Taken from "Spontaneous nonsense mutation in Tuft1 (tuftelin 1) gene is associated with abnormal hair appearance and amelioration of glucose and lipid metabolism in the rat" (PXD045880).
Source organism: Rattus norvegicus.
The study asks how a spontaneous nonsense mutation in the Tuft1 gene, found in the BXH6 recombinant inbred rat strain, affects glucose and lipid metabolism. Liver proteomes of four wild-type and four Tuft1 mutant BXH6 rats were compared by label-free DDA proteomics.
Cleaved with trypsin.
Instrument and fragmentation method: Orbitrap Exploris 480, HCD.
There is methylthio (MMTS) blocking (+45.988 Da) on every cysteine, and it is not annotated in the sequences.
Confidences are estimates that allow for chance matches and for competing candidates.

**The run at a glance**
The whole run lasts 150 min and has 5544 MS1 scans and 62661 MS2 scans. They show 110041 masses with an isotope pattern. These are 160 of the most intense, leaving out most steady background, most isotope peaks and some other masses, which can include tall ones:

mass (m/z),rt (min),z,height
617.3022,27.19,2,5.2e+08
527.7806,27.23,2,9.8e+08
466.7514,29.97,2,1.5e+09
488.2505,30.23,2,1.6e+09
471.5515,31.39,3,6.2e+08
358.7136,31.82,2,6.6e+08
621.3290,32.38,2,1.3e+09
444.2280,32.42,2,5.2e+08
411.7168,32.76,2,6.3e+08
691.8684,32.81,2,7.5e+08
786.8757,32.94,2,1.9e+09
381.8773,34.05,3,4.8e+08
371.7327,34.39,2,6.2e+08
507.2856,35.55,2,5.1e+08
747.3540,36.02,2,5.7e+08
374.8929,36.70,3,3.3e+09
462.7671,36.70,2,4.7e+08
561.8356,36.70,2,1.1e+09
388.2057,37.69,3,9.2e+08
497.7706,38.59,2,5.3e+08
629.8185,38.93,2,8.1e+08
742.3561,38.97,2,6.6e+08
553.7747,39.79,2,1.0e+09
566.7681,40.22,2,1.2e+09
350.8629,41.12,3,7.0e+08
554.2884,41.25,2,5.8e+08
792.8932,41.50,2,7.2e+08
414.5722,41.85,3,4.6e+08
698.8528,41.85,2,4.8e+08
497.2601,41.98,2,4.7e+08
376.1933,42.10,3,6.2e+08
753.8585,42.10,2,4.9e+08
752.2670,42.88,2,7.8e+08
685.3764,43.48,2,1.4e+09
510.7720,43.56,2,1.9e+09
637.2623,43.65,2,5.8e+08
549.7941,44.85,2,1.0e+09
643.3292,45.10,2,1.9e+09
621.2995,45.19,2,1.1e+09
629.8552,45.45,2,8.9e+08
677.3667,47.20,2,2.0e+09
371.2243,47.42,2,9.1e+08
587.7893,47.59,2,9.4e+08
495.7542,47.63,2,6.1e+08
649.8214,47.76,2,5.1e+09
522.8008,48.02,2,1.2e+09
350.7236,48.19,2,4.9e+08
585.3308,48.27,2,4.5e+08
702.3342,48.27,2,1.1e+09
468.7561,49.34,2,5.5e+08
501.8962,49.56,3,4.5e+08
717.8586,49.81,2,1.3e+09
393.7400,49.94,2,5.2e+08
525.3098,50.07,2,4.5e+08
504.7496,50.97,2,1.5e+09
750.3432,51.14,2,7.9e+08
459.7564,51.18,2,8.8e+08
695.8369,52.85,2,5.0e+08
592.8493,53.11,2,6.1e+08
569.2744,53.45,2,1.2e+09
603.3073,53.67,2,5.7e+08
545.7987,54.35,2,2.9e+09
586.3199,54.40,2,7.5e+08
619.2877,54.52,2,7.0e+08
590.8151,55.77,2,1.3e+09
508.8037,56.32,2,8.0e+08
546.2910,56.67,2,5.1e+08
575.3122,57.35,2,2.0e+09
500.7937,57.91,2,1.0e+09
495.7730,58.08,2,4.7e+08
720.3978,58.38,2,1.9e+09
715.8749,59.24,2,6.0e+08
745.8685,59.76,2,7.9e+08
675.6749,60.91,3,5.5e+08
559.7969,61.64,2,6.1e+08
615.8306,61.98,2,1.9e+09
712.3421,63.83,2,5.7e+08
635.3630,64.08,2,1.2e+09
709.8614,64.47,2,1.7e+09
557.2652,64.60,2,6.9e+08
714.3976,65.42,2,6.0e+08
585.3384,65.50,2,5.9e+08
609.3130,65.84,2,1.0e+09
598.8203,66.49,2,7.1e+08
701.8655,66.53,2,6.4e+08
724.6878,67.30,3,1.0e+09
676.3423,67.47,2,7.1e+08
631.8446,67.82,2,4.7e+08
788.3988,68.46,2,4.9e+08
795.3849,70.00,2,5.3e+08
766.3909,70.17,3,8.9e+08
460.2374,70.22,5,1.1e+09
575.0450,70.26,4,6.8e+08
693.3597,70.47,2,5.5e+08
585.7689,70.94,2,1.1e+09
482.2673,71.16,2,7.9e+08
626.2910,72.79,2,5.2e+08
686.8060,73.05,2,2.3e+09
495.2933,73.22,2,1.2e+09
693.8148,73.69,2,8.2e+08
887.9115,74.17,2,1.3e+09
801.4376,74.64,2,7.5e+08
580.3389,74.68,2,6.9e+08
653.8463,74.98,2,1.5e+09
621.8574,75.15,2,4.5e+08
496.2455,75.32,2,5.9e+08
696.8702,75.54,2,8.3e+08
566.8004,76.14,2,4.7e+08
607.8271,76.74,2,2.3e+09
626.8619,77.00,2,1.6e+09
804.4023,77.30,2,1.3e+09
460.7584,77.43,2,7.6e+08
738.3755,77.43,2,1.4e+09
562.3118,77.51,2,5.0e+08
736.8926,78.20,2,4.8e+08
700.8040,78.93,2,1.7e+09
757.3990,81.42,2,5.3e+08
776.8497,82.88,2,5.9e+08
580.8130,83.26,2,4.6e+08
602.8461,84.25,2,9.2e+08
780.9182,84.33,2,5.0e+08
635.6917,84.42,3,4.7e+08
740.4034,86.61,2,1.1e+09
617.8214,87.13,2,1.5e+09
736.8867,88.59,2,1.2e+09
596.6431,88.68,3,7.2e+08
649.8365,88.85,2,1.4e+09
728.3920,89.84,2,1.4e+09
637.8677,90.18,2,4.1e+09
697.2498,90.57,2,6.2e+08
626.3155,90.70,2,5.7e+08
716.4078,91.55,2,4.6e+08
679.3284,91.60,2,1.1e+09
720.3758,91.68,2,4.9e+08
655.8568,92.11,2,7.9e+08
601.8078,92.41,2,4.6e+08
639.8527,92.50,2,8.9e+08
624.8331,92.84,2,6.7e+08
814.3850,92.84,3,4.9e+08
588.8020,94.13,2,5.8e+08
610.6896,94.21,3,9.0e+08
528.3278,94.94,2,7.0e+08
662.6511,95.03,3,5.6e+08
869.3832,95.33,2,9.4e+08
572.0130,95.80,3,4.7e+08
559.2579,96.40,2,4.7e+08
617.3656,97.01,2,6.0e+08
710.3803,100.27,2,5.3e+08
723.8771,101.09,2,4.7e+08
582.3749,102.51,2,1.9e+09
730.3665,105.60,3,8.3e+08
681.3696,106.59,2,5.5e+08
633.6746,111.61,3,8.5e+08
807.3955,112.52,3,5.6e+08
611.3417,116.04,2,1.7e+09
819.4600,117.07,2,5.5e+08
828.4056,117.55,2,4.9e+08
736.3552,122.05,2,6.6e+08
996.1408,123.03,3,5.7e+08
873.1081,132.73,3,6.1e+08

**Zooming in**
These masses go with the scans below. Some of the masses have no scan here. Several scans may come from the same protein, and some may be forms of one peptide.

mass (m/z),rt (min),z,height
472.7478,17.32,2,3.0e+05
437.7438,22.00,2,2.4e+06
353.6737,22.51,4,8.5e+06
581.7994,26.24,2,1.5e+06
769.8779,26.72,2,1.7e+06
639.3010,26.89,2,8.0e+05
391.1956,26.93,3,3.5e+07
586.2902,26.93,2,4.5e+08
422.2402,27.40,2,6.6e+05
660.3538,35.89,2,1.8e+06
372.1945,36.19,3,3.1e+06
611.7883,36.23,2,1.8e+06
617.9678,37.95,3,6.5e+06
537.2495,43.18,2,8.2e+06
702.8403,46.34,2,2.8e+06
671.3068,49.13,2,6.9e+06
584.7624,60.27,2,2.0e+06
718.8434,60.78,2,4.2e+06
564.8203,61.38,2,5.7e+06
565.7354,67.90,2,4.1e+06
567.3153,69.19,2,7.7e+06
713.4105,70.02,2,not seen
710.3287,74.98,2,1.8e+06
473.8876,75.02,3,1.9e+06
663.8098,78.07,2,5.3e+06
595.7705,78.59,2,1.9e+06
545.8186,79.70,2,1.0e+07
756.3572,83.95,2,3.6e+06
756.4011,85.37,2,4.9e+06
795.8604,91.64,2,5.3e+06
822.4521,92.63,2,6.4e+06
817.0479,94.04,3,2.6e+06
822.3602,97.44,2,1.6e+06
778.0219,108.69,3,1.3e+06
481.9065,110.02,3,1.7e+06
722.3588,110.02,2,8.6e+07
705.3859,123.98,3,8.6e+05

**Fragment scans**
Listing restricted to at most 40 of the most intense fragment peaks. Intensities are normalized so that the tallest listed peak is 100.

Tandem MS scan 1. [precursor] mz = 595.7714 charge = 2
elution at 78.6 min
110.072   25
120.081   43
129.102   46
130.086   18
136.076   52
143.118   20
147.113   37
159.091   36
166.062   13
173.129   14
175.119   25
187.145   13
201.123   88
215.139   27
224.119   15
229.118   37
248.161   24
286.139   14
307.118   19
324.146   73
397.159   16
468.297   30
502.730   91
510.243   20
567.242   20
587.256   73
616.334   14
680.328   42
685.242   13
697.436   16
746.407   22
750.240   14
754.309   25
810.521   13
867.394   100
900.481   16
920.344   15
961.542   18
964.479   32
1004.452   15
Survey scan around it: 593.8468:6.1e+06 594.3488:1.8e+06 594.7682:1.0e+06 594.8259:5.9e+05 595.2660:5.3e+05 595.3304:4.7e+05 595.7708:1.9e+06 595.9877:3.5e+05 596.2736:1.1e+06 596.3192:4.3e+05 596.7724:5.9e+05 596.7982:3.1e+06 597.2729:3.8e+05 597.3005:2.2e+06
Identified fragments:
* 147.113 = y1
* 248.161 = y2
* 397.159 = y3
* 510.243 = y4
* 754.309 = y6
* 867.394 = y7
* 1004.452 = y8
* 502.730 = y8^2
* 324.146 = b2
* 129.102 = y1-18
* 130.086 = y1-17
* 587.256 = precursor-17^2
* 201.123 = internal DL-28
* 229.118 = internal DL
* 110.072 = H immonium
* 159.091 = W immonium
Suggested sequence: WHLEDLCTK
ID confidence: 99%
Source protein: LETM1 domain containing 1 (Letmd1, B0K026)

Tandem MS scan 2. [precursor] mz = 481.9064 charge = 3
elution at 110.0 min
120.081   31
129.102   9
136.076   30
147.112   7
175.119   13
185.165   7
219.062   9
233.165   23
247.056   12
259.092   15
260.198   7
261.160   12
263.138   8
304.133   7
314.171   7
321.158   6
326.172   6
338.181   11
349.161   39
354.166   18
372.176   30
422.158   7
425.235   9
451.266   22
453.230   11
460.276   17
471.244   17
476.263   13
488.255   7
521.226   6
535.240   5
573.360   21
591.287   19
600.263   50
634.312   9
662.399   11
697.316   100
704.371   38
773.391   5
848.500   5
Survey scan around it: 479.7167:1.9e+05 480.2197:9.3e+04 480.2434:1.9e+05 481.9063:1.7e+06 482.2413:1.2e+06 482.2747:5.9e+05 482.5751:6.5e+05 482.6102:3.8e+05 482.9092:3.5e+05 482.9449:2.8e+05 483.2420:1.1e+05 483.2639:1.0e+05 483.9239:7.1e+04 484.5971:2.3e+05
Identified fragments:
* 175.119 = y1
* 338.181 = y2
* 451.266 = y3
* 600.263 = y4
* 697.316 = y5
* 349.161 = y5^2
* 259.092 = b2
* 372.176 = b3
* 471.244 = b4
* 634.312 = b5
* 321.158 = y2-17
* 354.166 = b3-18
* 453.230 = b4-18
* 219.062 = internal PC-28
* 247.056 = internal PC
* 263.138 = internal VY
* 136.076 = Y immonium
Suggested sequence: EEIVYLPCIYR
ID confidence: 99%
Source protein: Methanethiol oxidase (Selenbp1, Q8VIF7)

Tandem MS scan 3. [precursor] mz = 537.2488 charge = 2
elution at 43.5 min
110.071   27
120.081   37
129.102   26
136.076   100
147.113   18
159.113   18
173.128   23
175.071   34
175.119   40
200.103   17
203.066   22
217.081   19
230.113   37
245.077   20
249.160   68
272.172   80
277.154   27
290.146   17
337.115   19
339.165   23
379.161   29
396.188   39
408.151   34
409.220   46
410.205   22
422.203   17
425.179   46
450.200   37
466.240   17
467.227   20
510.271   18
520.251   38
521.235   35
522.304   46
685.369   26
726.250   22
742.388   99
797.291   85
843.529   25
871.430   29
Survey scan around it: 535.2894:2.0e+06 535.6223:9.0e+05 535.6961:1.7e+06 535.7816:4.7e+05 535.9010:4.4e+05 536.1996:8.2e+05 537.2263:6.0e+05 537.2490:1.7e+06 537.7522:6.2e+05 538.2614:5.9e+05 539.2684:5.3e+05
Identified fragments:
* 175.119 = y1
* 409.220 = y3
* 522.304 = y4
* 685.369 = y5
* 742.388 = y6
* 871.430 = y7
* 203.066 = b2
* 175.071 = a2
* 136.076 = Y immonium
Suggested sequence: DSEGYIYAR
ID confidence: 99%
Source protein: Aminoacylase-1A (Acy1a, Q6AYS7)

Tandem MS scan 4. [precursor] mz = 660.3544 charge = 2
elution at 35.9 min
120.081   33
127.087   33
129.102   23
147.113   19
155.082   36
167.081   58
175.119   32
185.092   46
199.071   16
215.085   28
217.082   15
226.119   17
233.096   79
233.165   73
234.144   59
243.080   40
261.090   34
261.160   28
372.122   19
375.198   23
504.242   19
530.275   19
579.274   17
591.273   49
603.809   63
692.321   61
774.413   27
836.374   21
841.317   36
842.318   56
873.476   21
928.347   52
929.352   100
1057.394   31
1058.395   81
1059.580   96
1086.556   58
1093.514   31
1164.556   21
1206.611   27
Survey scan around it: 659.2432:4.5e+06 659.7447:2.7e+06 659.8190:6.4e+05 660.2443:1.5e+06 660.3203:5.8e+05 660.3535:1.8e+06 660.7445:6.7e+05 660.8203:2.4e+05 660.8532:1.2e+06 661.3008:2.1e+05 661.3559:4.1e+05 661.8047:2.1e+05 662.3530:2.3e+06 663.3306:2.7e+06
Identified fragments:
* 147.113 = y1
* 234.144 = y2
* 774.413 = y7
* 873.476 = y8
* 530.275 = y10^2
* 1206.611 = y11
* 603.809 = y11^2
* 261.160 = b2
* 1086.556 = b10
* 129.102 = y1-18
* 233.165 = a2
* 120.081 = F immonium
Suggested sequence: IFGEVARPTDSK
ID confidence: 99%
Source protein: Small ribosomal subunit protein mS33 (Mrps33, Q0ZFS4)
Probably co-isolated: EMESCTSEAER, 2+, precursor 659.24. Ions: y1 175.119, b2 261.090, y3 375.198, y4 504.242, y5 591.273, y6 692.321, y7 841.317, y8 928.347, y9 1057.394

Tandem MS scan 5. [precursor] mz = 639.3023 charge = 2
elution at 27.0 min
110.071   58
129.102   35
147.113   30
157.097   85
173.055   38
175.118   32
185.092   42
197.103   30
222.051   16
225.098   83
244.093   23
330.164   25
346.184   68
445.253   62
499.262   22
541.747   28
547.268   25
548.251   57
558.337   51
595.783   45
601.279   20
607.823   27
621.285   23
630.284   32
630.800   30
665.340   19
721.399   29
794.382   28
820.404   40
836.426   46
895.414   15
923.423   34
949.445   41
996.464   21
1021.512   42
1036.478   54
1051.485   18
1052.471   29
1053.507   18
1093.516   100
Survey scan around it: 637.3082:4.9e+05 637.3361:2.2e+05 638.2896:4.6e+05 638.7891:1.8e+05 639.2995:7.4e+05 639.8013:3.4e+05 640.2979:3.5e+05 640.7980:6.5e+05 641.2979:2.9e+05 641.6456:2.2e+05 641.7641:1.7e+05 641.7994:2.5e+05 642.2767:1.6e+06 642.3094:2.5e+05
Identified fragments:
* 147.113 = y1
* 547.268 = y5
* 895.414 = y8
* 996.464 = y9
* 1093.516 = y10
* 595.783 = y11^2
* 185.092 = b2
* 129.102 = y1-18
* 157.097 = a2
Suggested sequence: SPPTAYNSPTDK
ID confidence: 99%
Source protein: Transmembrane protein 209 (Tmem209, Q68FR5)
Probably co-isolated: DGASEEETNLSK, 2+, precursor 640.29. Ions: b2 173.055, b3 244.093, y7 820.404, y8 949.445, y9 1036.478

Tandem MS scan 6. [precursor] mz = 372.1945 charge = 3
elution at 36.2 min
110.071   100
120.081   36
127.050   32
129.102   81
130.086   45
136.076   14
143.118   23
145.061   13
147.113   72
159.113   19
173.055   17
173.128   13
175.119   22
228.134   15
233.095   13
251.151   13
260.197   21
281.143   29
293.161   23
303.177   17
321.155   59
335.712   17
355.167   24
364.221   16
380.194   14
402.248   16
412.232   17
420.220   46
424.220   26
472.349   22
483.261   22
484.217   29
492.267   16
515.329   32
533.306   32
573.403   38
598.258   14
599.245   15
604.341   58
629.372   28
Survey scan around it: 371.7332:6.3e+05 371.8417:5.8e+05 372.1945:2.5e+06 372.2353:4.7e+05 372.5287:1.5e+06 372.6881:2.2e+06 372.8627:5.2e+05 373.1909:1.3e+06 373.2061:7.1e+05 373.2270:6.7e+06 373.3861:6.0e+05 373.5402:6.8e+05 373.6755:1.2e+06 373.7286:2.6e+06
Identified fragments:
* 175.119 = y1
* 420.220 = y4
* 533.306 = y5
* 604.341 = y6
* 492.267 = y9^2
* 483.261 = y9-18^2
* 233.095 = a2
* 380.194 = internal ELH
* 110.071 = H immonium
Suggested sequence: MELHALSTGR
ID confidence: 99%
Source protein: Proteasome subunit beta type-10 (Psmb10, Q4KM35)

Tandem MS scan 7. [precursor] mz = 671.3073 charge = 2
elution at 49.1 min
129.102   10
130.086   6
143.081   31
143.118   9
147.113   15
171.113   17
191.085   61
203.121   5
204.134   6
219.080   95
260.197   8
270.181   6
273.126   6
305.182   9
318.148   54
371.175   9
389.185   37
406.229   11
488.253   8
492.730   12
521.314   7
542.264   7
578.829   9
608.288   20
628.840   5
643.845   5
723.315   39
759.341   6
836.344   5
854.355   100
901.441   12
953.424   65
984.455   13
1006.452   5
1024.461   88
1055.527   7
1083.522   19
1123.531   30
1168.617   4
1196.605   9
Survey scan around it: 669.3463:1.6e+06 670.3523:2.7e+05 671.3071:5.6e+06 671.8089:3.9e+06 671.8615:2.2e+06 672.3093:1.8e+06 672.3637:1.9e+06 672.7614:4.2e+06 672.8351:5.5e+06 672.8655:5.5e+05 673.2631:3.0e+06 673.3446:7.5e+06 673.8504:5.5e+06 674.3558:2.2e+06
Identified fragments:
* 147.113 = y1
* 204.134 = y2
* 305.182 = y3
* 406.229 = y4
* 608.288 = y6
* 723.315 = y7
* 854.355 = y8
* 953.424 = y9
* 1024.461 = y10
* 1123.531 = y11
* 219.080 = b2
* 318.148 = b3
* 389.185 = b4
* 488.253 = b5
* 129.102 = y1-18
* 130.086 = y1-17
* 836.344 = y8-18
* 1006.452 = y10-18
* 371.175 = b4-18
* 191.085 = a2
* 143.118 = internal VA-28
* 171.113 = internal VA
* 270.181 = internal VAV
Suggested sequence: SMVAVMDSDTTGK
ID confidence: 99%
Source protein: Calpain small subunit 1 (Capns1, Q64537)

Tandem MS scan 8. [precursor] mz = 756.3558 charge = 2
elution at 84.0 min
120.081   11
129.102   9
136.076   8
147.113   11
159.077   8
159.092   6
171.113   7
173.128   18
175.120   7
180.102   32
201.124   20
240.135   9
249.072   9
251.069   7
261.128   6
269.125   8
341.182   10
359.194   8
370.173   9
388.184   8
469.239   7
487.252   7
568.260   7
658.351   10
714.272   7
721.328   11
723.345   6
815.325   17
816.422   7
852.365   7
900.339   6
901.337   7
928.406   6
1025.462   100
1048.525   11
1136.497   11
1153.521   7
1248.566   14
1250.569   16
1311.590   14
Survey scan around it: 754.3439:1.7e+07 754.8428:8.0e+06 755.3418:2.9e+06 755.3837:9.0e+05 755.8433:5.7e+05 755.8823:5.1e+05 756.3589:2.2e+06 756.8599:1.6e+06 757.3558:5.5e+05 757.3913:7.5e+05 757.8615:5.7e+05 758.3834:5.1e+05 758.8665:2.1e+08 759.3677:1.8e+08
Identified fragments:
* 147.113 = y1
* 714.272 = y5
* 815.325 = y6
* 928.406 = y7
* 1025.462 = y8
* 1153.521 = y9
* 1311.590 = y11
* 201.124 = b2
* 359.194 = b4
* 487.252 = b5
* 129.102 = y1-18
* 261.128 = y2-17
* 1136.497 = y9-17
* 568.260 = y9-18^2
* 240.135 = b3-18
* 341.182 = b4-18
* 469.239 = b5-18
* 173.128 = a2
* 159.077 = internal TG
* 388.184 = internal TGTQ
* 159.092 = W immonium
Suggested sequence: VTGTQPITCTWMK
ID confidence: 99%
Source protein: Myosin light chain kinase, smooth muscle (Mylk, D3ZFU9)

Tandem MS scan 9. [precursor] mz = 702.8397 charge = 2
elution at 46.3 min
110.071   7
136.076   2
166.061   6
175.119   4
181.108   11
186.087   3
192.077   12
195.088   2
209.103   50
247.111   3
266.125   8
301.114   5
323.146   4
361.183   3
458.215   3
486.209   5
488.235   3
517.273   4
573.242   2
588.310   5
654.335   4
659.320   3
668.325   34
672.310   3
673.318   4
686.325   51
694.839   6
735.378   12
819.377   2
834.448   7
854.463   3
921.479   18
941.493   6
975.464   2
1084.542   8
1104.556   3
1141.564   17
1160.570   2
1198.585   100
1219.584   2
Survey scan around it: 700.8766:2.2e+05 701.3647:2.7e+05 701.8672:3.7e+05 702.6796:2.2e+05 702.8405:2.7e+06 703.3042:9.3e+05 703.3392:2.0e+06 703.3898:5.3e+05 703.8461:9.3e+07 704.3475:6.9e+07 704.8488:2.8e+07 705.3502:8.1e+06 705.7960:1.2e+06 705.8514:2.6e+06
Identified fragments:
* 854.463 = y8
* 941.493 = y9
* 1104.556 = y10
* 1219.584 = y11
* 186.087 = b2
* 301.114 = b3
* 136.076 = Y immonium
Suggested sequence: ANDYSTVYSASVK
ID confidence: 90%
Source protein: Ig-like domain-containing protein (ENSRNOG00000065040, A0A8I6A7R6)

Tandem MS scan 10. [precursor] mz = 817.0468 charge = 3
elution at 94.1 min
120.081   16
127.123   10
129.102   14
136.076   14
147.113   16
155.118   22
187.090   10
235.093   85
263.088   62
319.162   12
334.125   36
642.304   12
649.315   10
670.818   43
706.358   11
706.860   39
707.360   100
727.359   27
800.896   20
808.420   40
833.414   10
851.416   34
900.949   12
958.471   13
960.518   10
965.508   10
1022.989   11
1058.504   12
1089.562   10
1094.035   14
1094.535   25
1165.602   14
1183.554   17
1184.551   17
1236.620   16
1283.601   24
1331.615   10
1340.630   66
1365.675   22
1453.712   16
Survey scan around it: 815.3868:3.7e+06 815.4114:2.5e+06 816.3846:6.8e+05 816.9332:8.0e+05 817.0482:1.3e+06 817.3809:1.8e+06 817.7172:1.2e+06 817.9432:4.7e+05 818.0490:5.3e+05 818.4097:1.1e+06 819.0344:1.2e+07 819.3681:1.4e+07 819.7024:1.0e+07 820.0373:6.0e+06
Identified fragments:
* 147.113 = y1
* 319.162 = y3
* 833.414 = y8
* 1283.601 = y12
* 642.304 = y12^2
* 1340.630 = y13
* 670.818 = y13^2
* 1453.712 = y14
* 727.359 = y14^2
* 800.896 = y15^2
* 851.416 = y16^2
* 900.949 = y17^2
* 958.471 = y18^2
* 1022.989 = y19^2
* 1058.504 = y20^2
* 1094.035 = y21^2
* 263.088 = b2
* 334.125 = b3
* 129.102 = y1-18
* 235.093 = a2
* 120.081 = F immonium
* 1094.535 = y21^2 isotope
Suggested sequence: CLAAEDVTFIGPDTHAIQAMGDK
ID confidence: 99%
Source protein: Propionyl-CoA carboxylase alpha chain, mitochondrial (Pcca, P14882)

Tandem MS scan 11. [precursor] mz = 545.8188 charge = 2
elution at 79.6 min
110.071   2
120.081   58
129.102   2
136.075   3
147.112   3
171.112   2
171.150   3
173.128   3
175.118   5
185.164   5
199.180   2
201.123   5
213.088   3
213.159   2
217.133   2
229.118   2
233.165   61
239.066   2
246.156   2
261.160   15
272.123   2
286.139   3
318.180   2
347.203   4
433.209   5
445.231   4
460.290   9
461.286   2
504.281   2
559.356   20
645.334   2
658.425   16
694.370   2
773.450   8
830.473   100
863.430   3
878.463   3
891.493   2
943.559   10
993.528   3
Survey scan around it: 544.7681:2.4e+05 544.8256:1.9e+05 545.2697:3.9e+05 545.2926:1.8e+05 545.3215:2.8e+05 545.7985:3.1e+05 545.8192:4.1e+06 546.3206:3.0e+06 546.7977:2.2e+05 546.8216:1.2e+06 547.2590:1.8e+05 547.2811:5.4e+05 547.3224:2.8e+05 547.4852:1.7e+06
Identified fragments:
* 175.118 = y1
* 246.156 = y2
* 347.203 = y3
* 460.290 = y4
* 559.356 = y5
* 658.425 = y6
* 773.450 = y7
* 830.473 = y8
* 943.559 = y9
* 261.160 = b2
* 318.180 = b3
* 433.209 = b4
* 233.165 = a2
* 171.112 = internal LG
* 185.164 = internal VL-28
* 213.159 = internal VL
* 272.123 = internal GDV
* 286.139 = internal LGD
* 120.081 = F immonium
Suggested sequence: FLGDVVLTAR
ID confidence: 99%
Source protein: Carbonyl reductase [NADPH] 1 (Cbr1, P47727)

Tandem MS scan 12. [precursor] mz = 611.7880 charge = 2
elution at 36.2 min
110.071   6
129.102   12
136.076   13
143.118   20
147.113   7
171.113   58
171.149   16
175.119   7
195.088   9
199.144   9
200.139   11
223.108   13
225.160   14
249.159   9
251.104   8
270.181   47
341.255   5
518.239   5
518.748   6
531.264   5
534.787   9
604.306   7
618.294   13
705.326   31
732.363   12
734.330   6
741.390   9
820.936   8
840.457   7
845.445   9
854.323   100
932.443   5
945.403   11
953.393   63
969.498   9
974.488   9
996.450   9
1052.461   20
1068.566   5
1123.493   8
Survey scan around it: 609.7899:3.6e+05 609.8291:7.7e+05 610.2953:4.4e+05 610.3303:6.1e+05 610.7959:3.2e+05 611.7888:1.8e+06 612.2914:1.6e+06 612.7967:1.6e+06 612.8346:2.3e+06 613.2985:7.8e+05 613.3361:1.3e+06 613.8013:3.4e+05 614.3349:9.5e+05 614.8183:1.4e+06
Identified fragments:
* 175.119 = y1
* 531.264 = y4
* 618.294 = y5
* 705.326 = y6
* 854.323 = y7
* 953.393 = y8
* 1052.461 = y9
* 1123.493 = y10
* 171.113 = b2
* 270.181 = b3
* 143.118 = a2
* 171.149 = internal VV-28
* 199.144 = internal VV
Suggested sequence: VAVVCSSNQNR
ID confidence: 99%
Source protein: RNA polymerase II subunit A C-terminal domain phosphatase SSU72 (Ssu72, Q4KLK9)

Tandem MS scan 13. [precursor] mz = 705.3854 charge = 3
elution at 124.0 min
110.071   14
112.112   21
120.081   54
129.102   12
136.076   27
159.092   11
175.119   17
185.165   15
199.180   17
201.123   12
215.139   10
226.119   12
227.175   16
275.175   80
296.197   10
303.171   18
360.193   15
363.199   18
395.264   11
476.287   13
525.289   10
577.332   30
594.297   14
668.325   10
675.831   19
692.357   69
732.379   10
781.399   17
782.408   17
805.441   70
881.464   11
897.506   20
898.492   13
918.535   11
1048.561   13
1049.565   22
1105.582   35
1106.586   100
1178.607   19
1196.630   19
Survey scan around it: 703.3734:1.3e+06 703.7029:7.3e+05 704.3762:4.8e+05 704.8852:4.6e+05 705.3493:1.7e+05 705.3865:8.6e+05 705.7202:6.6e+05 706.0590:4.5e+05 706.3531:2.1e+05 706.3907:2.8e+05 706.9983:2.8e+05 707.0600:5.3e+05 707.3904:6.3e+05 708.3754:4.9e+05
Identified fragments:
* 175.119 = y1
* 363.199 = y3
* 476.287 = y4
* 577.332 = y5
* 692.357 = y6
* 805.441 = y7
* 918.535 = y8
* 227.175 = b2
* 897.506 = b8
* 1196.630 = b11
* 296.197 = b3-18
* 395.264 = b4-18
* 1178.607 = b11-18
* 199.180 = a2
Suggested sequence: LLSVLQQDPDSILDTLTSR
ID confidence: 99%
Source protein: Caspase recruitment domain family, member 6 (Card6, D3ZVT3)

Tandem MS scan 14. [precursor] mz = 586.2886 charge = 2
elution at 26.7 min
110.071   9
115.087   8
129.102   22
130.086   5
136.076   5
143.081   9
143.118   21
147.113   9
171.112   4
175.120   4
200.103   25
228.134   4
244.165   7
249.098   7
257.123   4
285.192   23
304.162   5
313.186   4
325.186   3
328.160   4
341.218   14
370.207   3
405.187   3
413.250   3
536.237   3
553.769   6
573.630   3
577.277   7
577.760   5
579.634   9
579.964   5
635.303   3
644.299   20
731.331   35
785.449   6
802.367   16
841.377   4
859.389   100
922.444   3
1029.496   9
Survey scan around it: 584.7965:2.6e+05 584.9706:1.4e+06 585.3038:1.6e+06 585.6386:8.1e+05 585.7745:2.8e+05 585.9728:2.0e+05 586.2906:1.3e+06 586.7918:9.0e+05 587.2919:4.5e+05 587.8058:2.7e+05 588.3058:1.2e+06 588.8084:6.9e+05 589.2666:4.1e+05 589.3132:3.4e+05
Identified fragments:
* 175.120 = y1
* 304.162 = y2
* 644.299 = y6
* 731.331 = y7
* 802.367 = y8
* 859.389 = y9
* 1029.496 = y11
* 143.081 = b2
* 200.103 = b3
* 313.186 = b4
* 370.207 = b5
* 841.377 = y9-18
* 115.087 = a2
* 285.192 = a4
* 577.277 = precursor-18^2
* 143.118 = internal GI-28
* 171.112 = internal GI
* 228.134 = internal GIG
Suggested sequence: AAGIGASGPGEER
ID confidence: 99%
Source protein: Myosin light chain kinase, smooth muscle (Mylk, D3ZFU9)

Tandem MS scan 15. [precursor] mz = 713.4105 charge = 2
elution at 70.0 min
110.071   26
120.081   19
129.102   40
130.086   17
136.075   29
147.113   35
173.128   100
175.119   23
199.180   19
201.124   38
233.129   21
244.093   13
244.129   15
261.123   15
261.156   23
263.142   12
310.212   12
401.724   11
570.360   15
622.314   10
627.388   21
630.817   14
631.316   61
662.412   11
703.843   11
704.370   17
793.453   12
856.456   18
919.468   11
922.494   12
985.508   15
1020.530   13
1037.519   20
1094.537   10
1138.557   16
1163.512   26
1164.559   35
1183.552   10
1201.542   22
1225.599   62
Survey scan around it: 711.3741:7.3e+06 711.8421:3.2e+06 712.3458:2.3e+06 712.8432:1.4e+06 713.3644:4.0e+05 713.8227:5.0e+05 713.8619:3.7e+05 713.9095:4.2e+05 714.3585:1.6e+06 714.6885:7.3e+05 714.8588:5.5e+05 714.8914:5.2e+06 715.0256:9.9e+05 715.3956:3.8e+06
Identified fragments:
* 147.113 = y1
* 261.156 = y2
* 570.360 = y5
* 985.508 = y8
* 856.456 = b7
* 129.102 = y1-18
* 130.086 = y1-17
* 244.129 = y2-17
* 310.212 = b3-18
* 110.071 = H immonium
* 136.075 = Y immonium
Suggested sequence: LTLLHYDPIVNK
ID confidence: 90%
Source protein: Large ribosomal subunit protein bL33m (Mrpl33, A6HA41)
Probably co-isolated: SISTDEMTLSTLK, 2+, precursor 713.36. Ions: b2 201.124, y6 662.412, y7 793.453, y8 922.494, y9 1037.519, y11 1225.599

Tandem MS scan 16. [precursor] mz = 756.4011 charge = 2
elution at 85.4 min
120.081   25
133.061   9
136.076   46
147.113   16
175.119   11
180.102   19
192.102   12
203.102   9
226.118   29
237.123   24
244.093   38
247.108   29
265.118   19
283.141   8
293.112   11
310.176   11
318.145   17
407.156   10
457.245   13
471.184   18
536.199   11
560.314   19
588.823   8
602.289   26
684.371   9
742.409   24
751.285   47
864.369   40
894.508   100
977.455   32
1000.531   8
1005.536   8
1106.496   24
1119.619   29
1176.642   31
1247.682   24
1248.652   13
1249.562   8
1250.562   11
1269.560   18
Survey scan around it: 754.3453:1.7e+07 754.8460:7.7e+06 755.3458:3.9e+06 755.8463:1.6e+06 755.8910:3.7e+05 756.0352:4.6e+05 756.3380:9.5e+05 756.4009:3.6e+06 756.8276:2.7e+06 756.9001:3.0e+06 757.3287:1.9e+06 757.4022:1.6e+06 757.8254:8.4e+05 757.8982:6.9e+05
Identified fragments:
* 147.113 = y1
* 310.176 = y2
* 457.245 = y3
* 684.371 = y5
* 894.508 = y7
* 1119.619 = y9
* 560.314 = y9^2
* 1176.642 = y10
* 588.823 = y10^2
* 1247.682 = y11
* 265.118 = b2
* 1005.536 = y8-17
* 247.108 = b2-18
* 318.145 = b3-18
* 237.123 = a2
* 226.118 = internal PQ
* 283.141 = internal GPQ
* 120.081 = F immonium
* 136.076 = Y immonium
Suggested sequence: YTAGPQPLNIFYK
ID confidence: 99%
Source protein: Acetyl-coenzyme A transporter 1 (Slc33a1, Q6AYY8)
Probably co-isolated: DQYELLCPDNTR, 2+, precursor 756.83. Ions: y1 175.119, b2 244.093, b3 407.156, b4 536.199, y5 602.289, y6 751.285, y7 864.369, y8 977.455, y9 1106.496, y10 1269.560

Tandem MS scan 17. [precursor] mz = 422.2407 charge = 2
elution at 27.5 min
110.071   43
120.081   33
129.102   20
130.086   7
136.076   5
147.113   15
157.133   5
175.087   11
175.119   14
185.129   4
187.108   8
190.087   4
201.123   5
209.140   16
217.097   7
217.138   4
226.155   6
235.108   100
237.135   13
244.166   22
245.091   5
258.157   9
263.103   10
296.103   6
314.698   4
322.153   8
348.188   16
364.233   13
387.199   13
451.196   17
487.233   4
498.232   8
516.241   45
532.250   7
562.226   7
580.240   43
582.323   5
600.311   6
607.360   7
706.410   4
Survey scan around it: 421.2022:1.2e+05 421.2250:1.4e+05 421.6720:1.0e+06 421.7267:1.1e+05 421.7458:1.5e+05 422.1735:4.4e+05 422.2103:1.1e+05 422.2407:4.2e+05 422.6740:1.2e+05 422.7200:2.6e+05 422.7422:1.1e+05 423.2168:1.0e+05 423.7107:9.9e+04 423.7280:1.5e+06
Identified fragments:
* 147.113 = y1
* 244.166 = y2
* 706.410 = y6
* 237.135 = b2
* 487.233 = b4
* 600.311 = b5
* 129.102 = y1-18
* 130.086 = y1-17
* 226.155 = y2-18
* 209.140 = a2
* 110.071 = H immonium
* 136.076 = Y immonium
Suggested sequence: HVYSLPK
ID confidence: 98%
Source protein: Transmembrane protein 209 (Tmem209, Q68FR5)

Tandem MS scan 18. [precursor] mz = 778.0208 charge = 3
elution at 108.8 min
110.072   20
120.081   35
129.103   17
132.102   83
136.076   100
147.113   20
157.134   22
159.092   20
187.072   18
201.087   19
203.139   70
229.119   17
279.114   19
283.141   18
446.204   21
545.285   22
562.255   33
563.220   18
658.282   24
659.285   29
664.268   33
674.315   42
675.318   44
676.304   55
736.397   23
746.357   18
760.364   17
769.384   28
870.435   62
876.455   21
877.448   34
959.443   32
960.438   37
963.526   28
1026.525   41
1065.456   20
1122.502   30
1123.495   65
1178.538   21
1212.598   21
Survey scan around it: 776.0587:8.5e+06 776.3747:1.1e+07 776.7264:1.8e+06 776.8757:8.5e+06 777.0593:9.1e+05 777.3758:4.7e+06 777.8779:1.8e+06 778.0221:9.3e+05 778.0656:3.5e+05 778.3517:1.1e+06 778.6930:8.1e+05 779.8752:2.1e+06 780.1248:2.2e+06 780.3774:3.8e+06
Identified fragments:
* 147.113 = y1
* 769.384 = y6
* 870.435 = y7
* 1026.525 = y9
* 1212.598 = y11
* 129.103 = y1-18
* 120.081 = F immonium
* 159.092 = W immonium
Suggested sequence: QLQSWCQEAGEGVTFEFAQK
ID confidence: 90%
Source protein: Aminoacylase-1A (Acy1a, Q6AYS7) (or a close relative)

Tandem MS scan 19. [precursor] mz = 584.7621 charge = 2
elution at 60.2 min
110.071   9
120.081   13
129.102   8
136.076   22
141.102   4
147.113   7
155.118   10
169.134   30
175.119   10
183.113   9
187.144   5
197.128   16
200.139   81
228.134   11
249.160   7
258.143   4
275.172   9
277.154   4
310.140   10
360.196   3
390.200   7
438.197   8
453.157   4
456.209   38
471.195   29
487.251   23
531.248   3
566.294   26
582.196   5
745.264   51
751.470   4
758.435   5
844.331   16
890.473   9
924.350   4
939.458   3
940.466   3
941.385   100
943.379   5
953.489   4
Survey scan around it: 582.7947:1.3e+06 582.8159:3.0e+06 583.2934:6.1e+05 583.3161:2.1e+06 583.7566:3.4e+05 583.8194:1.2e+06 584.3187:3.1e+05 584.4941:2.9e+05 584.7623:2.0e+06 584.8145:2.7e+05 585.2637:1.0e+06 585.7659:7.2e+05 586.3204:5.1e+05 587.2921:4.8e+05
Identified fragments:
* 175.119 = y1
* 453.157 = y3
* 582.196 = y4
* 745.264 = y5
* 844.331 = y6
* 941.385 = y7
* 471.195 = y7^2
* 228.134 = b2
* 924.350 = y7-17
* 200.139 = a2
* 169.134 = internal PV-28
* 197.128 = internal PV
* 136.076 = Y immonium
Suggested sequence: NIPVYECER
ID confidence: 99%
Source protein: Interferon-inducible double-stranded RNA-dependent protein kinase activator A (Prkra, Q4V8C7)

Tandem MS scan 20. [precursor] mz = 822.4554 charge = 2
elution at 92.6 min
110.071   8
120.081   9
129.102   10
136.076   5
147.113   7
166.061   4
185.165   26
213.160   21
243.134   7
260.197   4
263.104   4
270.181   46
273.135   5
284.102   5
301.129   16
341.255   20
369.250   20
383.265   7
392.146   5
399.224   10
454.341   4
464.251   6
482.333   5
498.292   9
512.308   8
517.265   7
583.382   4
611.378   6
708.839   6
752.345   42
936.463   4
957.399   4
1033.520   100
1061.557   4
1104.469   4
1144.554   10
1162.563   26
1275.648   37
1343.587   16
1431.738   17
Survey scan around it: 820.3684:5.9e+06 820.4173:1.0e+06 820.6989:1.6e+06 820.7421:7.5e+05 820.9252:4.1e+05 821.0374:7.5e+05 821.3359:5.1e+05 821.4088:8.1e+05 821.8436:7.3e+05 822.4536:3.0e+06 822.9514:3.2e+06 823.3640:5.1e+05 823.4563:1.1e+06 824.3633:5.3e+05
Identified fragments:
* 147.113 = y1
* 752.345 = y6
* 936.463 = y8
* 1033.520 = y9
* 517.265 = y9^2
* 1162.563 = y10
* 1275.648 = y11
* 1431.738 = y13
* 213.160 = b2
* 270.181 = b3
* 369.250 = b4
* 482.333 = b5
* 611.378 = b6
* 129.102 = y1-18
* 1144.554 = y10-18
* 185.165 = a2
* 341.255 = a4
* 454.341 = a5
* 583.382 = a6
* 243.134 = internal LE
* 383.265 = internal IGVL
* 399.224 = internal GVLE
* 136.076 = Y immonium
Suggested sequence: VIGVLEPLAPEDYTK
ID confidence: 99%
Source protein: Elongation factor G, mitochondrial (Gfm1, Q07803)

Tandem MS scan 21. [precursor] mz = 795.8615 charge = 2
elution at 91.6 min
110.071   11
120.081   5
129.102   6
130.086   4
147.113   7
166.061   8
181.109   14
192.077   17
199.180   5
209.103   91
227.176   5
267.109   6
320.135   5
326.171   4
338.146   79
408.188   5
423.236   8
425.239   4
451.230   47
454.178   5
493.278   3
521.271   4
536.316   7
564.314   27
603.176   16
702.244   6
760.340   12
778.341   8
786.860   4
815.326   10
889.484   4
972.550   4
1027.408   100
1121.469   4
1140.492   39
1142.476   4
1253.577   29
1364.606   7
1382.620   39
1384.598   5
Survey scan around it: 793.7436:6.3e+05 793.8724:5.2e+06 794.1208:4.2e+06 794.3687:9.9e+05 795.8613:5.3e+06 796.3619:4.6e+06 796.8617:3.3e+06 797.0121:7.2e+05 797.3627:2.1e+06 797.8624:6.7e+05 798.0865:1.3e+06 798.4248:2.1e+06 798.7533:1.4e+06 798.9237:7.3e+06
Identified fragments:
* 147.113 = y1
* 454.178 = y4
* 603.176 = y5
* 702.244 = y6
* 815.326 = y7
* 1027.408 = y9
* 1140.492 = y10
* 1253.577 = y11
* 1382.620 = y12
* 760.340 = y13^2
* 209.103 = b2
* 338.146 = b3
* 451.230 = b4
* 564.314 = b5
* 889.484 = b8
* 129.102 = y1-18
* 130.086 = y1-17
* 1364.606 = y12-18
* 320.135 = b3-18
* 181.109 = a2
* 423.236 = a4
* 536.316 = a5
* 786.860 = precursor-18^2
* 199.180 = internal IL-28
* 227.176 = internal IL
* 267.109 = internal HE
* 326.171 = internal LPD
* 425.239 = internal PDLV
* 493.278 = internal HEIL
* 110.071 = H immonium
Suggested sequence: AHEILPDLVCCSAK
ID confidence: 99%
Source protein: T-complex protein 1 subunit theta (Cct8, D4ACB8)

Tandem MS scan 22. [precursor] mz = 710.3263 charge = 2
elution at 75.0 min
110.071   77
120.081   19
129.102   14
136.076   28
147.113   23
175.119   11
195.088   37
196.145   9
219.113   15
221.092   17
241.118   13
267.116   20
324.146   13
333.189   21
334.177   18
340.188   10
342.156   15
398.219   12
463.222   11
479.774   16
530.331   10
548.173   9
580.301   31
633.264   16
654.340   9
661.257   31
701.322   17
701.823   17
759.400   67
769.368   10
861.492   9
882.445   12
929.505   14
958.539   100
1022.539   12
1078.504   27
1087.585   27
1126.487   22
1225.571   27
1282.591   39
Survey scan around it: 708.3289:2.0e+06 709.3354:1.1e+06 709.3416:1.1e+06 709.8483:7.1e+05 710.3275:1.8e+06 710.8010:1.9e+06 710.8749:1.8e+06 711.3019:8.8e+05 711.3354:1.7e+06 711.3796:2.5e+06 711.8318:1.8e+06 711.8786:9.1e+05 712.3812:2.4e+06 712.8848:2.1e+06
Identified fragments:
* 175.119 = y1
* 333.189 = y3
* 759.400 = y7
* 929.505 = y9
* 1078.504 = y10
* 1225.571 = y11
* 1282.591 = y12
* 195.088 = b2
* 342.156 = b3
* 548.173 = b5
* 661.257 = b6
* 324.146 = b3-18
* 633.264 = a6
* 701.322 = precursor-18^2
* 110.071 = H immonium
* 120.081 = F immonium
* 701.823 = precursor-18^2 isotope
Suggested sequence: HGFCGIPITDTGR
ID confidence: 99%
Source protein: Inosine-5'-monophosphate dehydrogenase 2 (Impdh2, E9PU28)
Probably co-isolated: YGIEPTMVVQGVK, 2+, precursor 710.88. Ions: y1 147.113, b2 221.092, b3 334.177, b4 463.222, y5 530.331, y8 861.492, y9 958.539, y10 1087.585

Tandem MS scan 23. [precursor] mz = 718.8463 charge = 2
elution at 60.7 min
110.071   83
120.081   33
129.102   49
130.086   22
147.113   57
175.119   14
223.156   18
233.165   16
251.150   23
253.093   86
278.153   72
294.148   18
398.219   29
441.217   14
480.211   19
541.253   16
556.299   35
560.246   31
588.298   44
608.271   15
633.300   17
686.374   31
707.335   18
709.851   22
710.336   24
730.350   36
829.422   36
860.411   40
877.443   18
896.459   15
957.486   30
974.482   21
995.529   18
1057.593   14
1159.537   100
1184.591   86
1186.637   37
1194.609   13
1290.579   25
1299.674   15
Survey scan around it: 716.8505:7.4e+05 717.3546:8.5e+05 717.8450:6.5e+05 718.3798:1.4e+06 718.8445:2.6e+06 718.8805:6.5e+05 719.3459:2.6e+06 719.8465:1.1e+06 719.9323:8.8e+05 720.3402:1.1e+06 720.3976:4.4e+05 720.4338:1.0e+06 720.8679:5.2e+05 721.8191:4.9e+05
Identified fragments:
* 175.119 = y1
* 860.411 = y8
* 1184.591 = y11
* 253.093 = b2
* 560.246 = b5-17
* 710.336 = precursor-17^2
* 110.071 = H immonium
Suggested sequence: HDPLNPLCPGATR
ID confidence: 90%
Source protein: Galactose-1-phosphate uridylyltransferase (Galt, P43424)
Probably co-isolated: IFHQQLEVFM[Oxidation]K, 2+, precursor 718.38. Ions: y1 147.113, y2 294.148, b3 398.219, y3 441.217, b7 896.459, b8 995.529

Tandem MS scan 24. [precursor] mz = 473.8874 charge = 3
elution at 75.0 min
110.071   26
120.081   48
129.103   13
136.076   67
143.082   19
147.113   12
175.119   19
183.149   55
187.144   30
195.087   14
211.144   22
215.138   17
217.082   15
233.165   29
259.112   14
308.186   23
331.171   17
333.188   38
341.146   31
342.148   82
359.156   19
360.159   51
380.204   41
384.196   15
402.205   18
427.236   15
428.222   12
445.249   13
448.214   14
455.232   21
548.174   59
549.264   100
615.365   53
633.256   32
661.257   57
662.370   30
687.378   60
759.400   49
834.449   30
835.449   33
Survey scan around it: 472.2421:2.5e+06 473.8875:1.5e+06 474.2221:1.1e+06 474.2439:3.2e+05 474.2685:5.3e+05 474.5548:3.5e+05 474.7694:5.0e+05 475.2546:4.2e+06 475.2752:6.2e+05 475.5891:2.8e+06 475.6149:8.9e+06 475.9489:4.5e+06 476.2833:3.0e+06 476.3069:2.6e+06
The same neutral mass as scan 22, at another charge and at about the same time. The peaks in common include scan 22's b2, b5, b6, y1, y3 and y7.
Identified fragments:
* 175.119 = y1
* 333.188 = y3
* 448.214 = y4
* 549.264 = y5
* 759.400 = y7
* 380.204 = y7^2
* 195.087 = b2
* 548.174 = b5
* 661.257 = b6
* 110.071 = H immonium
* 120.081 = F immonium
Suggested sequence: HGFCGIPITDTGR
ID confidence: 99%
Source protein: Inosine-5'-monophosphate dehydrogenase 2 (Impdh2, E9PU28)

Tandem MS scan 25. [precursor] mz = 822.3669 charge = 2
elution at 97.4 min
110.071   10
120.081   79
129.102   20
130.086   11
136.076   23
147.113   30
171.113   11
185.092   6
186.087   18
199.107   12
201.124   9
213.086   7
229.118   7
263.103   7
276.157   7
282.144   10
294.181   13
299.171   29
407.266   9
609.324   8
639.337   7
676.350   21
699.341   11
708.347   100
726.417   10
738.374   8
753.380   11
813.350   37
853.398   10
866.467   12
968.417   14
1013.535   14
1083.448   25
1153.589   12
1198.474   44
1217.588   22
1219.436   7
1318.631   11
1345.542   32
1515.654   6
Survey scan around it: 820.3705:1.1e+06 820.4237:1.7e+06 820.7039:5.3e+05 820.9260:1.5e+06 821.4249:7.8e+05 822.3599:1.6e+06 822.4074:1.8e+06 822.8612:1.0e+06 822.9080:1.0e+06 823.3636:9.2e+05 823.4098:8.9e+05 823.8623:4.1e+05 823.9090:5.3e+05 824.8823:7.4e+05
Identified fragments:
* 147.113 = y1
* 294.181 = y2
* 407.266 = y3
* 609.324 = y5
* 738.374 = y6
* 853.398 = y7
* 968.417 = y8
* 1083.448 = y9
* 1198.474 = y10
* 1345.542 = y11
* 1515.654 = y13
* 186.087 = b2
* 299.171 = b3
* 129.102 = y1-18
* 130.086 = y1-17
* 282.144 = b3-17
* 1219.436 = b11-18
* 813.350 = precursor-18^2
* 171.113 = internal GL
* 263.103 = internal FD
* 120.081 = F immonium
Suggested sequence: QGLFDDDDESDLFK
ID confidence: 90%
Source protein: WASH complex subunit 2 (Washc2, Q80X08)
Probably co-isolated: LDPTGM[Oxidation]FLNSYLEK, 2+, precursor 822.40. Ions: b2 229.118, y2 276.157, y5 639.337, y6 753.380, y7 866.467, y8 1013.535, y10 1217.588, y11 1318.631

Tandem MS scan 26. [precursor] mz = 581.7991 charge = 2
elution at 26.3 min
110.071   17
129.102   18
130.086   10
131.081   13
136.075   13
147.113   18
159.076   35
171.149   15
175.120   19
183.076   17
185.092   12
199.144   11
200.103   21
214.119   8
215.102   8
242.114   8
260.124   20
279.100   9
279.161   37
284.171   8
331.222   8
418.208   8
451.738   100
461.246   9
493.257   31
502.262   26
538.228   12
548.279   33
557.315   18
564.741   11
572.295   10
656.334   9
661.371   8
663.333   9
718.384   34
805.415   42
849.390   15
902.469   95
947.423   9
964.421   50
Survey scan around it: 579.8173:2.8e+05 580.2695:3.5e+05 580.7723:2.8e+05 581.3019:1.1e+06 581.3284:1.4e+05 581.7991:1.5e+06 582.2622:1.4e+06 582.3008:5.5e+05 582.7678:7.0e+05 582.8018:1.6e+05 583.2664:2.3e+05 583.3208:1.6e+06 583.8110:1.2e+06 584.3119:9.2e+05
Identified fragments:
* 175.120 = y1
* 331.222 = y2
* 557.315 = y4
* 279.161 = y4^2
* 418.208 = y6^2
* 199.144 = b2
* 947.423 = y7-17
* 171.149 = a2
* 136.075 = Y immonium
Suggested sequence: VVEYDPERR
ID confidence: 90%
Source protein: H/ACA ribonucleoprotein complex subunit DKC1 (Dkc1, P40615)
Probably co-isolated: SATPSGLSASQR, 2+, precursor 581.30. Ions: b2 159.076, b3 260.124, y4 461.246, y5 548.279, y7 718.384, y8 805.415, y9 902.469

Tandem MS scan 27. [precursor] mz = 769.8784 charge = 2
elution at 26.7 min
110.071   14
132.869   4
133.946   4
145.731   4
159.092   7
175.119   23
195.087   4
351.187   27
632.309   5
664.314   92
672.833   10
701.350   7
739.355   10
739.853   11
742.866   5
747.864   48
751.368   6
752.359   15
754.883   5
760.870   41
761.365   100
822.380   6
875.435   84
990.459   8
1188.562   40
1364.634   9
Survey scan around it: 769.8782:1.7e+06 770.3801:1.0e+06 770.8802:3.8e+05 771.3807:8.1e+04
Identified fragments:
* 175.119 = y1
* 875.435 = y8
* 1188.562 = y11
* 672.833 = y12^2
* 701.350 = y13^2
* 195.087 = b2
* 351.187 = b3
* 664.314 = b6
* 822.380 = b8
* 1364.634 = b13
* 760.870 = precursor-18^2
* 761.365 = precursor-17^2
* 110.071 = H immonium
* 159.092 = W immonium
Suggested sequence: HGRPTDGTPASWTR
ID confidence: 99%
Source protein: H/ACA ribonucleoprotein complex subunit DKC1 (Dkc1, P40615)

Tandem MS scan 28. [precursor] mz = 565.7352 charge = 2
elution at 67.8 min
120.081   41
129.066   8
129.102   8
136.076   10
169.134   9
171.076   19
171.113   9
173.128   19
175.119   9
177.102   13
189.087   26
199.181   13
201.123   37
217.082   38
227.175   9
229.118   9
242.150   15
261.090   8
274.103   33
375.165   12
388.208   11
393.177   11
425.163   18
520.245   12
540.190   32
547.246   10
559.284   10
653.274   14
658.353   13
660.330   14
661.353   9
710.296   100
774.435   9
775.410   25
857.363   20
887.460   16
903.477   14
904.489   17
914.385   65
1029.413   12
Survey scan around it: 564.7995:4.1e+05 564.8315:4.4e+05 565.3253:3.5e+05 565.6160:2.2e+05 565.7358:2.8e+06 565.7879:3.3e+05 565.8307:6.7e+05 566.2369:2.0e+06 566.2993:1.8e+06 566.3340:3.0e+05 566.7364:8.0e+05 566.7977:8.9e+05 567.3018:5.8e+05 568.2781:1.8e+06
Identified fragments:
* 175.119 = y1
* 425.163 = y3
* 540.190 = y4
* 653.274 = y5
* 710.296 = y6
* 857.363 = y7
* 914.385 = y8
* 1029.413 = y9
* 217.082 = b2
* 274.103 = b3
* 189.087 = a2
* 171.113 = internal GI
* 201.123 = internal ID-28
* 229.118 = internal ID
* 120.081 = F immonium
Suggested sequence: TDGFGIDTCR
ID confidence: 99%
Source protein: Calpain small subunit 1 (Capns1, Q64537)

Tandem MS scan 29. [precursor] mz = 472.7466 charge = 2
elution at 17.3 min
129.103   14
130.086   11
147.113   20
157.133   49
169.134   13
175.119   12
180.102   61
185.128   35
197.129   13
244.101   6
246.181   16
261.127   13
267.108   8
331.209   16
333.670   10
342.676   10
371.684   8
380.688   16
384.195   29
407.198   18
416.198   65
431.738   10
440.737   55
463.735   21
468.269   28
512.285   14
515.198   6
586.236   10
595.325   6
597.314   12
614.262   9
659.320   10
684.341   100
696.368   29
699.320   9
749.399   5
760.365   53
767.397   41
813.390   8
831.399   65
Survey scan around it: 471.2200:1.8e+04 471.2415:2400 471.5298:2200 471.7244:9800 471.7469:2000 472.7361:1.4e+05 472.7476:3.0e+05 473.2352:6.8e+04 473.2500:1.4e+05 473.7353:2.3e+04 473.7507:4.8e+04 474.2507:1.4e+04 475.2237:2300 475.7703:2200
Identified fragments:
* 147.113 = y1
* 246.181 = y2
* 512.285 = y4
* 659.320 = y5
* 760.365 = y6
* 380.688 = y6^2
* 831.399 = y7
* 416.198 = y7^2
* 185.128 = b2
* 699.320 = b6
* 129.103 = y1-18
* 130.086 = y1-17
* 696.368 = y6-64
* 371.684 = y6-18^2
* 813.390 = y7-18
* 407.198 = y7-18^2
* 157.133 = a2
* 463.735 = precursor-18^2
* 267.108 = internal HE
Suggested sequence: IATM[Oxidation]HEVK
ID confidence: 99%
Source protein: Elongation factor G, mitochondrial (Gfm1, Q07803)
Probably co-isolated: LM[Oxidation]SEHGVR, 2+, precursor 472.74. Ions: y1 175.119, b2 261.127, y3 331.209, y4 468.269, y5 597.314, b5 614.262, y6 684.341

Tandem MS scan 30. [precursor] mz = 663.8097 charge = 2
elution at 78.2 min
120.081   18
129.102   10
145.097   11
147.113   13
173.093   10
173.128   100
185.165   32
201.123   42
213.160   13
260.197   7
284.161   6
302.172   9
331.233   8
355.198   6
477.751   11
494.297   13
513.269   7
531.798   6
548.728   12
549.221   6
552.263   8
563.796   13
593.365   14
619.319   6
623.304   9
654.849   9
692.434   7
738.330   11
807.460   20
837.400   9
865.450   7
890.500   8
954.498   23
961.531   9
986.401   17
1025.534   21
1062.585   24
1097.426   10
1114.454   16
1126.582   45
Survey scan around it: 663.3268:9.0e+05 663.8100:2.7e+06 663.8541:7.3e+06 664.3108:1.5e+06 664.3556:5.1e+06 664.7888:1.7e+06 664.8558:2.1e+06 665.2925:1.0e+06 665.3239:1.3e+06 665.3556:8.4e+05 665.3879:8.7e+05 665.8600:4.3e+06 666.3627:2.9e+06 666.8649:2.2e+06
Identified fragments:
* 147.113 = y1
* 552.263 = y4
* 623.304 = y5
* 738.330 = y6
* 837.400 = y7
* 986.401 = y8
* 1114.454 = y9
* 213.160 = b2
* 129.102 = y1-18
* 1097.426 = y9-17
* 548.728 = y9-18^2
* 549.221 = y9-17^2
* 185.165 = a2
* 120.081 = F immonium
Suggested sequence: LVQCVDAFEEK
ID confidence: 99%
Source protein: Myosin light chain kinase, smooth muscle (Mylk, D3ZFU9)
Probably co-isolated: TVTAM[Oxidation]DVVYALK, 2+, precursor 663.85. Ions: b2 201.123, y2 260.197, b3 302.172, y3 331.233, y4 494.297, y5 593.365, y6 692.434, y7 807.460, y8 954.498, y9 1025.534, y10 1126.582

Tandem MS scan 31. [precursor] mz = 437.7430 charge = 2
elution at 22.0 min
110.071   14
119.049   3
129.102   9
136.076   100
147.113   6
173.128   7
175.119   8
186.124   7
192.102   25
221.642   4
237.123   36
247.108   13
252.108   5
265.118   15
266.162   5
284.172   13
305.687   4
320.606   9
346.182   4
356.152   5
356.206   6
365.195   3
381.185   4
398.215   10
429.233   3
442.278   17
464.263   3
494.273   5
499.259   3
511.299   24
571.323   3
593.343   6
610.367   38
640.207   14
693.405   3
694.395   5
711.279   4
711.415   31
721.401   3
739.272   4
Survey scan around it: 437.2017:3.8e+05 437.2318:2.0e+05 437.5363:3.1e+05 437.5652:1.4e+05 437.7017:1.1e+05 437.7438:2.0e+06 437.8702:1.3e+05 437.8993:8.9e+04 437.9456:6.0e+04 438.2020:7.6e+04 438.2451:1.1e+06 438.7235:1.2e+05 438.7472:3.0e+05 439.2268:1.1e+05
Identified fragments:
* 147.113 = y1
* 284.172 = y2
* 398.215 = y3
* 511.299 = y4
* 610.367 = y5
* 305.687 = y5^2
* 711.415 = y6
* 265.118 = b2
* 129.102 = y1-18
* 266.162 = y2-18
* 381.185 = y3-17
* 494.273 = y4-17
* 593.343 = y5-17
* 693.405 = y6-18
* 694.395 = y6-17
* 247.108 = b2-18
* 237.123 = a2
* 429.233 = precursor-17^2
* 252.108 = internal NH
* 365.195 = internal LNH
* 464.263 = internal VLNH
* 110.071 = H immonium
* 136.076 = Y immonium
Suggested sequence: YTVLNHK
ID confidence: 99%
Source protein: Signal transducer and activator of transcription (Stat2, Q5XI26)

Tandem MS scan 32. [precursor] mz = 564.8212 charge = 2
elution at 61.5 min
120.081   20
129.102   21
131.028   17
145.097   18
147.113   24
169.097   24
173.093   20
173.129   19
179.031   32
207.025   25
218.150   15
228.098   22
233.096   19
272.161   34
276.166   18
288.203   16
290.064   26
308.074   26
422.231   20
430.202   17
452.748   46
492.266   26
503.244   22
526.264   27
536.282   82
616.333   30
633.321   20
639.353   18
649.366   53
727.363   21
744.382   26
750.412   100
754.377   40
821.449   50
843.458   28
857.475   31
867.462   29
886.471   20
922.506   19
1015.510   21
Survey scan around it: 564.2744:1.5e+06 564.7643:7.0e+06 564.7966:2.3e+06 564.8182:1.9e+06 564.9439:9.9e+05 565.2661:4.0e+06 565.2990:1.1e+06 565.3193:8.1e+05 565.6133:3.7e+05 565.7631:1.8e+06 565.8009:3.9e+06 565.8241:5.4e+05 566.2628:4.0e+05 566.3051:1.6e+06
Identified fragments:
* 147.113 = y1
* 503.244 = y5
* 616.333 = y6
* 744.382 = y7
* 857.475 = y8
* 272.161 = b3
* 129.102 = y1-18
* 727.363 = y7-17
Suggested sequence: TGLLQLSGPDK
ID confidence: 99%
Source protein: Inter alpha-trypsin inhibitor, heavy chain 4 (Itih4, F7EYF5)
Probably co-isolated: GCTATLGNFAK, 2+, precursor 564.76. Ions: b2 207.025, y2 218.150, b3 308.074, y5 536.282, y6 649.366, y7 750.412, y8 821.449

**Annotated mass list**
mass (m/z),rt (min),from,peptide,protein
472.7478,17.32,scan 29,IATM[Oxidation]HEVK,Gfm1
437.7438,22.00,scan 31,YTVLNHK,Stat2
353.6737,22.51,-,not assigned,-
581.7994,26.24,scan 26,VVEYDPERR,Dkc1
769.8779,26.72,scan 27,HGRPTDGTPASWTR,Dkc1
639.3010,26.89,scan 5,SPPTAYNSPTDK,Tmem209
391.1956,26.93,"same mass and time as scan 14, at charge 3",AAGIGASGPGEER,Mylk
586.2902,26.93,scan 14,AAGIGASGPGEER,Mylk
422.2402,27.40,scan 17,HVYSLPK,Tmem209
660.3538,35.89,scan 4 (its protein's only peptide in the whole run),IFGEVARPTDSK,Mrps33 (rests on one peptide)
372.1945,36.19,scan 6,MELHALSTGR,Psmb10
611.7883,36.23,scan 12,VAVVCSSNQNR,Ssu72
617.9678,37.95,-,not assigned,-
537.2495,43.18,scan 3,DSEGYIYAR,Acy1a
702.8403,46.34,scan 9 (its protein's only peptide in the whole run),ANDYSTVYSASVK,Ig-like domain-containing protein (A0A8I6A7R6) (rests on one peptide)
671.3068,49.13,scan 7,SMVAVMDSDTTGK,Capns1
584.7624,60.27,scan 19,NIPVYECER,Prkra
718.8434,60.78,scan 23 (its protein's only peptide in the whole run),HDPLNPLCPGATR,Galt (rests on one peptide)
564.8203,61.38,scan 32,TGLLQLSGPDK,Itih4
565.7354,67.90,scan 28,TDGFGIDTCR,Capns1
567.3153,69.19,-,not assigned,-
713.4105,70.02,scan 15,LTLLHYDPIVNK,Mrpl33
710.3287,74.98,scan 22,HGFCGIPITDTGR,Impdh2
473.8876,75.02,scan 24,HGFCGIPITDTGR,Impdh2
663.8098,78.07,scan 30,LVQCVDAFEEK,Mylk
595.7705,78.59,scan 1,WHLEDLCTK,Letmd1
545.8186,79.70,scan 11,FLGDVVLTAR,Cbr1
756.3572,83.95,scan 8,VTGTQPITCTWMK,Mylk
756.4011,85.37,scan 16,YTAGPQPLNIFYK,Slc33a1
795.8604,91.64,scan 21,AHEILPDLVCCSAK,Cct8
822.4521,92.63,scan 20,VIGVLEPLAPEDYTK,Gfm1
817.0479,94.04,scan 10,CLAAEDVTFIGPDTHAIQAMGDK,Pcca
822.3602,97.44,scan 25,QGLFDDDDESDLFK,Washc2
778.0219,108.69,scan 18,QLQSWCQEAGEGVTFEFAQK,Acy1a (or a close relative)
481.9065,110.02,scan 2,EEIVYLPCIYR,Selenbp1
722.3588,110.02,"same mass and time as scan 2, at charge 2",EEIVYLPCIYR,Selenbp1
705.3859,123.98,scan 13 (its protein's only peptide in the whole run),LLSVLQQDPDSILDTLTSR,Card6 (rests on one peptide)

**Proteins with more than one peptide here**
- Scans 3 and 18: 2 peptides of Aminoacylase-1A (Acy1a, Q6AYS7). These scans cover residues 101-109 and 289-308 of its 408 residues. 1 of the peptides could also come from a close relative.
- Scans 5 and 17: 2 peptides of Transmembrane protein 209 (Tmem209, Q68FR5). These scans cover residues 221-232 and 513-519 of its 561 residues.
- Scans 7 and 28: 2 peptides of Calpain small subunit 1 (Capns1, Q64537). These scans cover residues 138-160 of its 270 residues.
- Scans 8, 14 and 30: 3 peptides of Myosin light chain kinase, smooth muscle (Mylk, D3ZFU9). These scans cover residues 356-368, 1304-1316 and 1564-1574 of its 1961 residues.
- Scans 20 and 29: 2 peptides of Elongation factor G, mitochondrial (Gfm1, Q07803). These scans cover residues 74-81 and 552-566 of its 751 residues.
- Scans 26 and 27: 2 peptides of H/ACA ribonucleoprotein complex subunit DKC1 (Dkc1, P40615). These scans cover residues 205-213 and 402-415 of its 509 residues.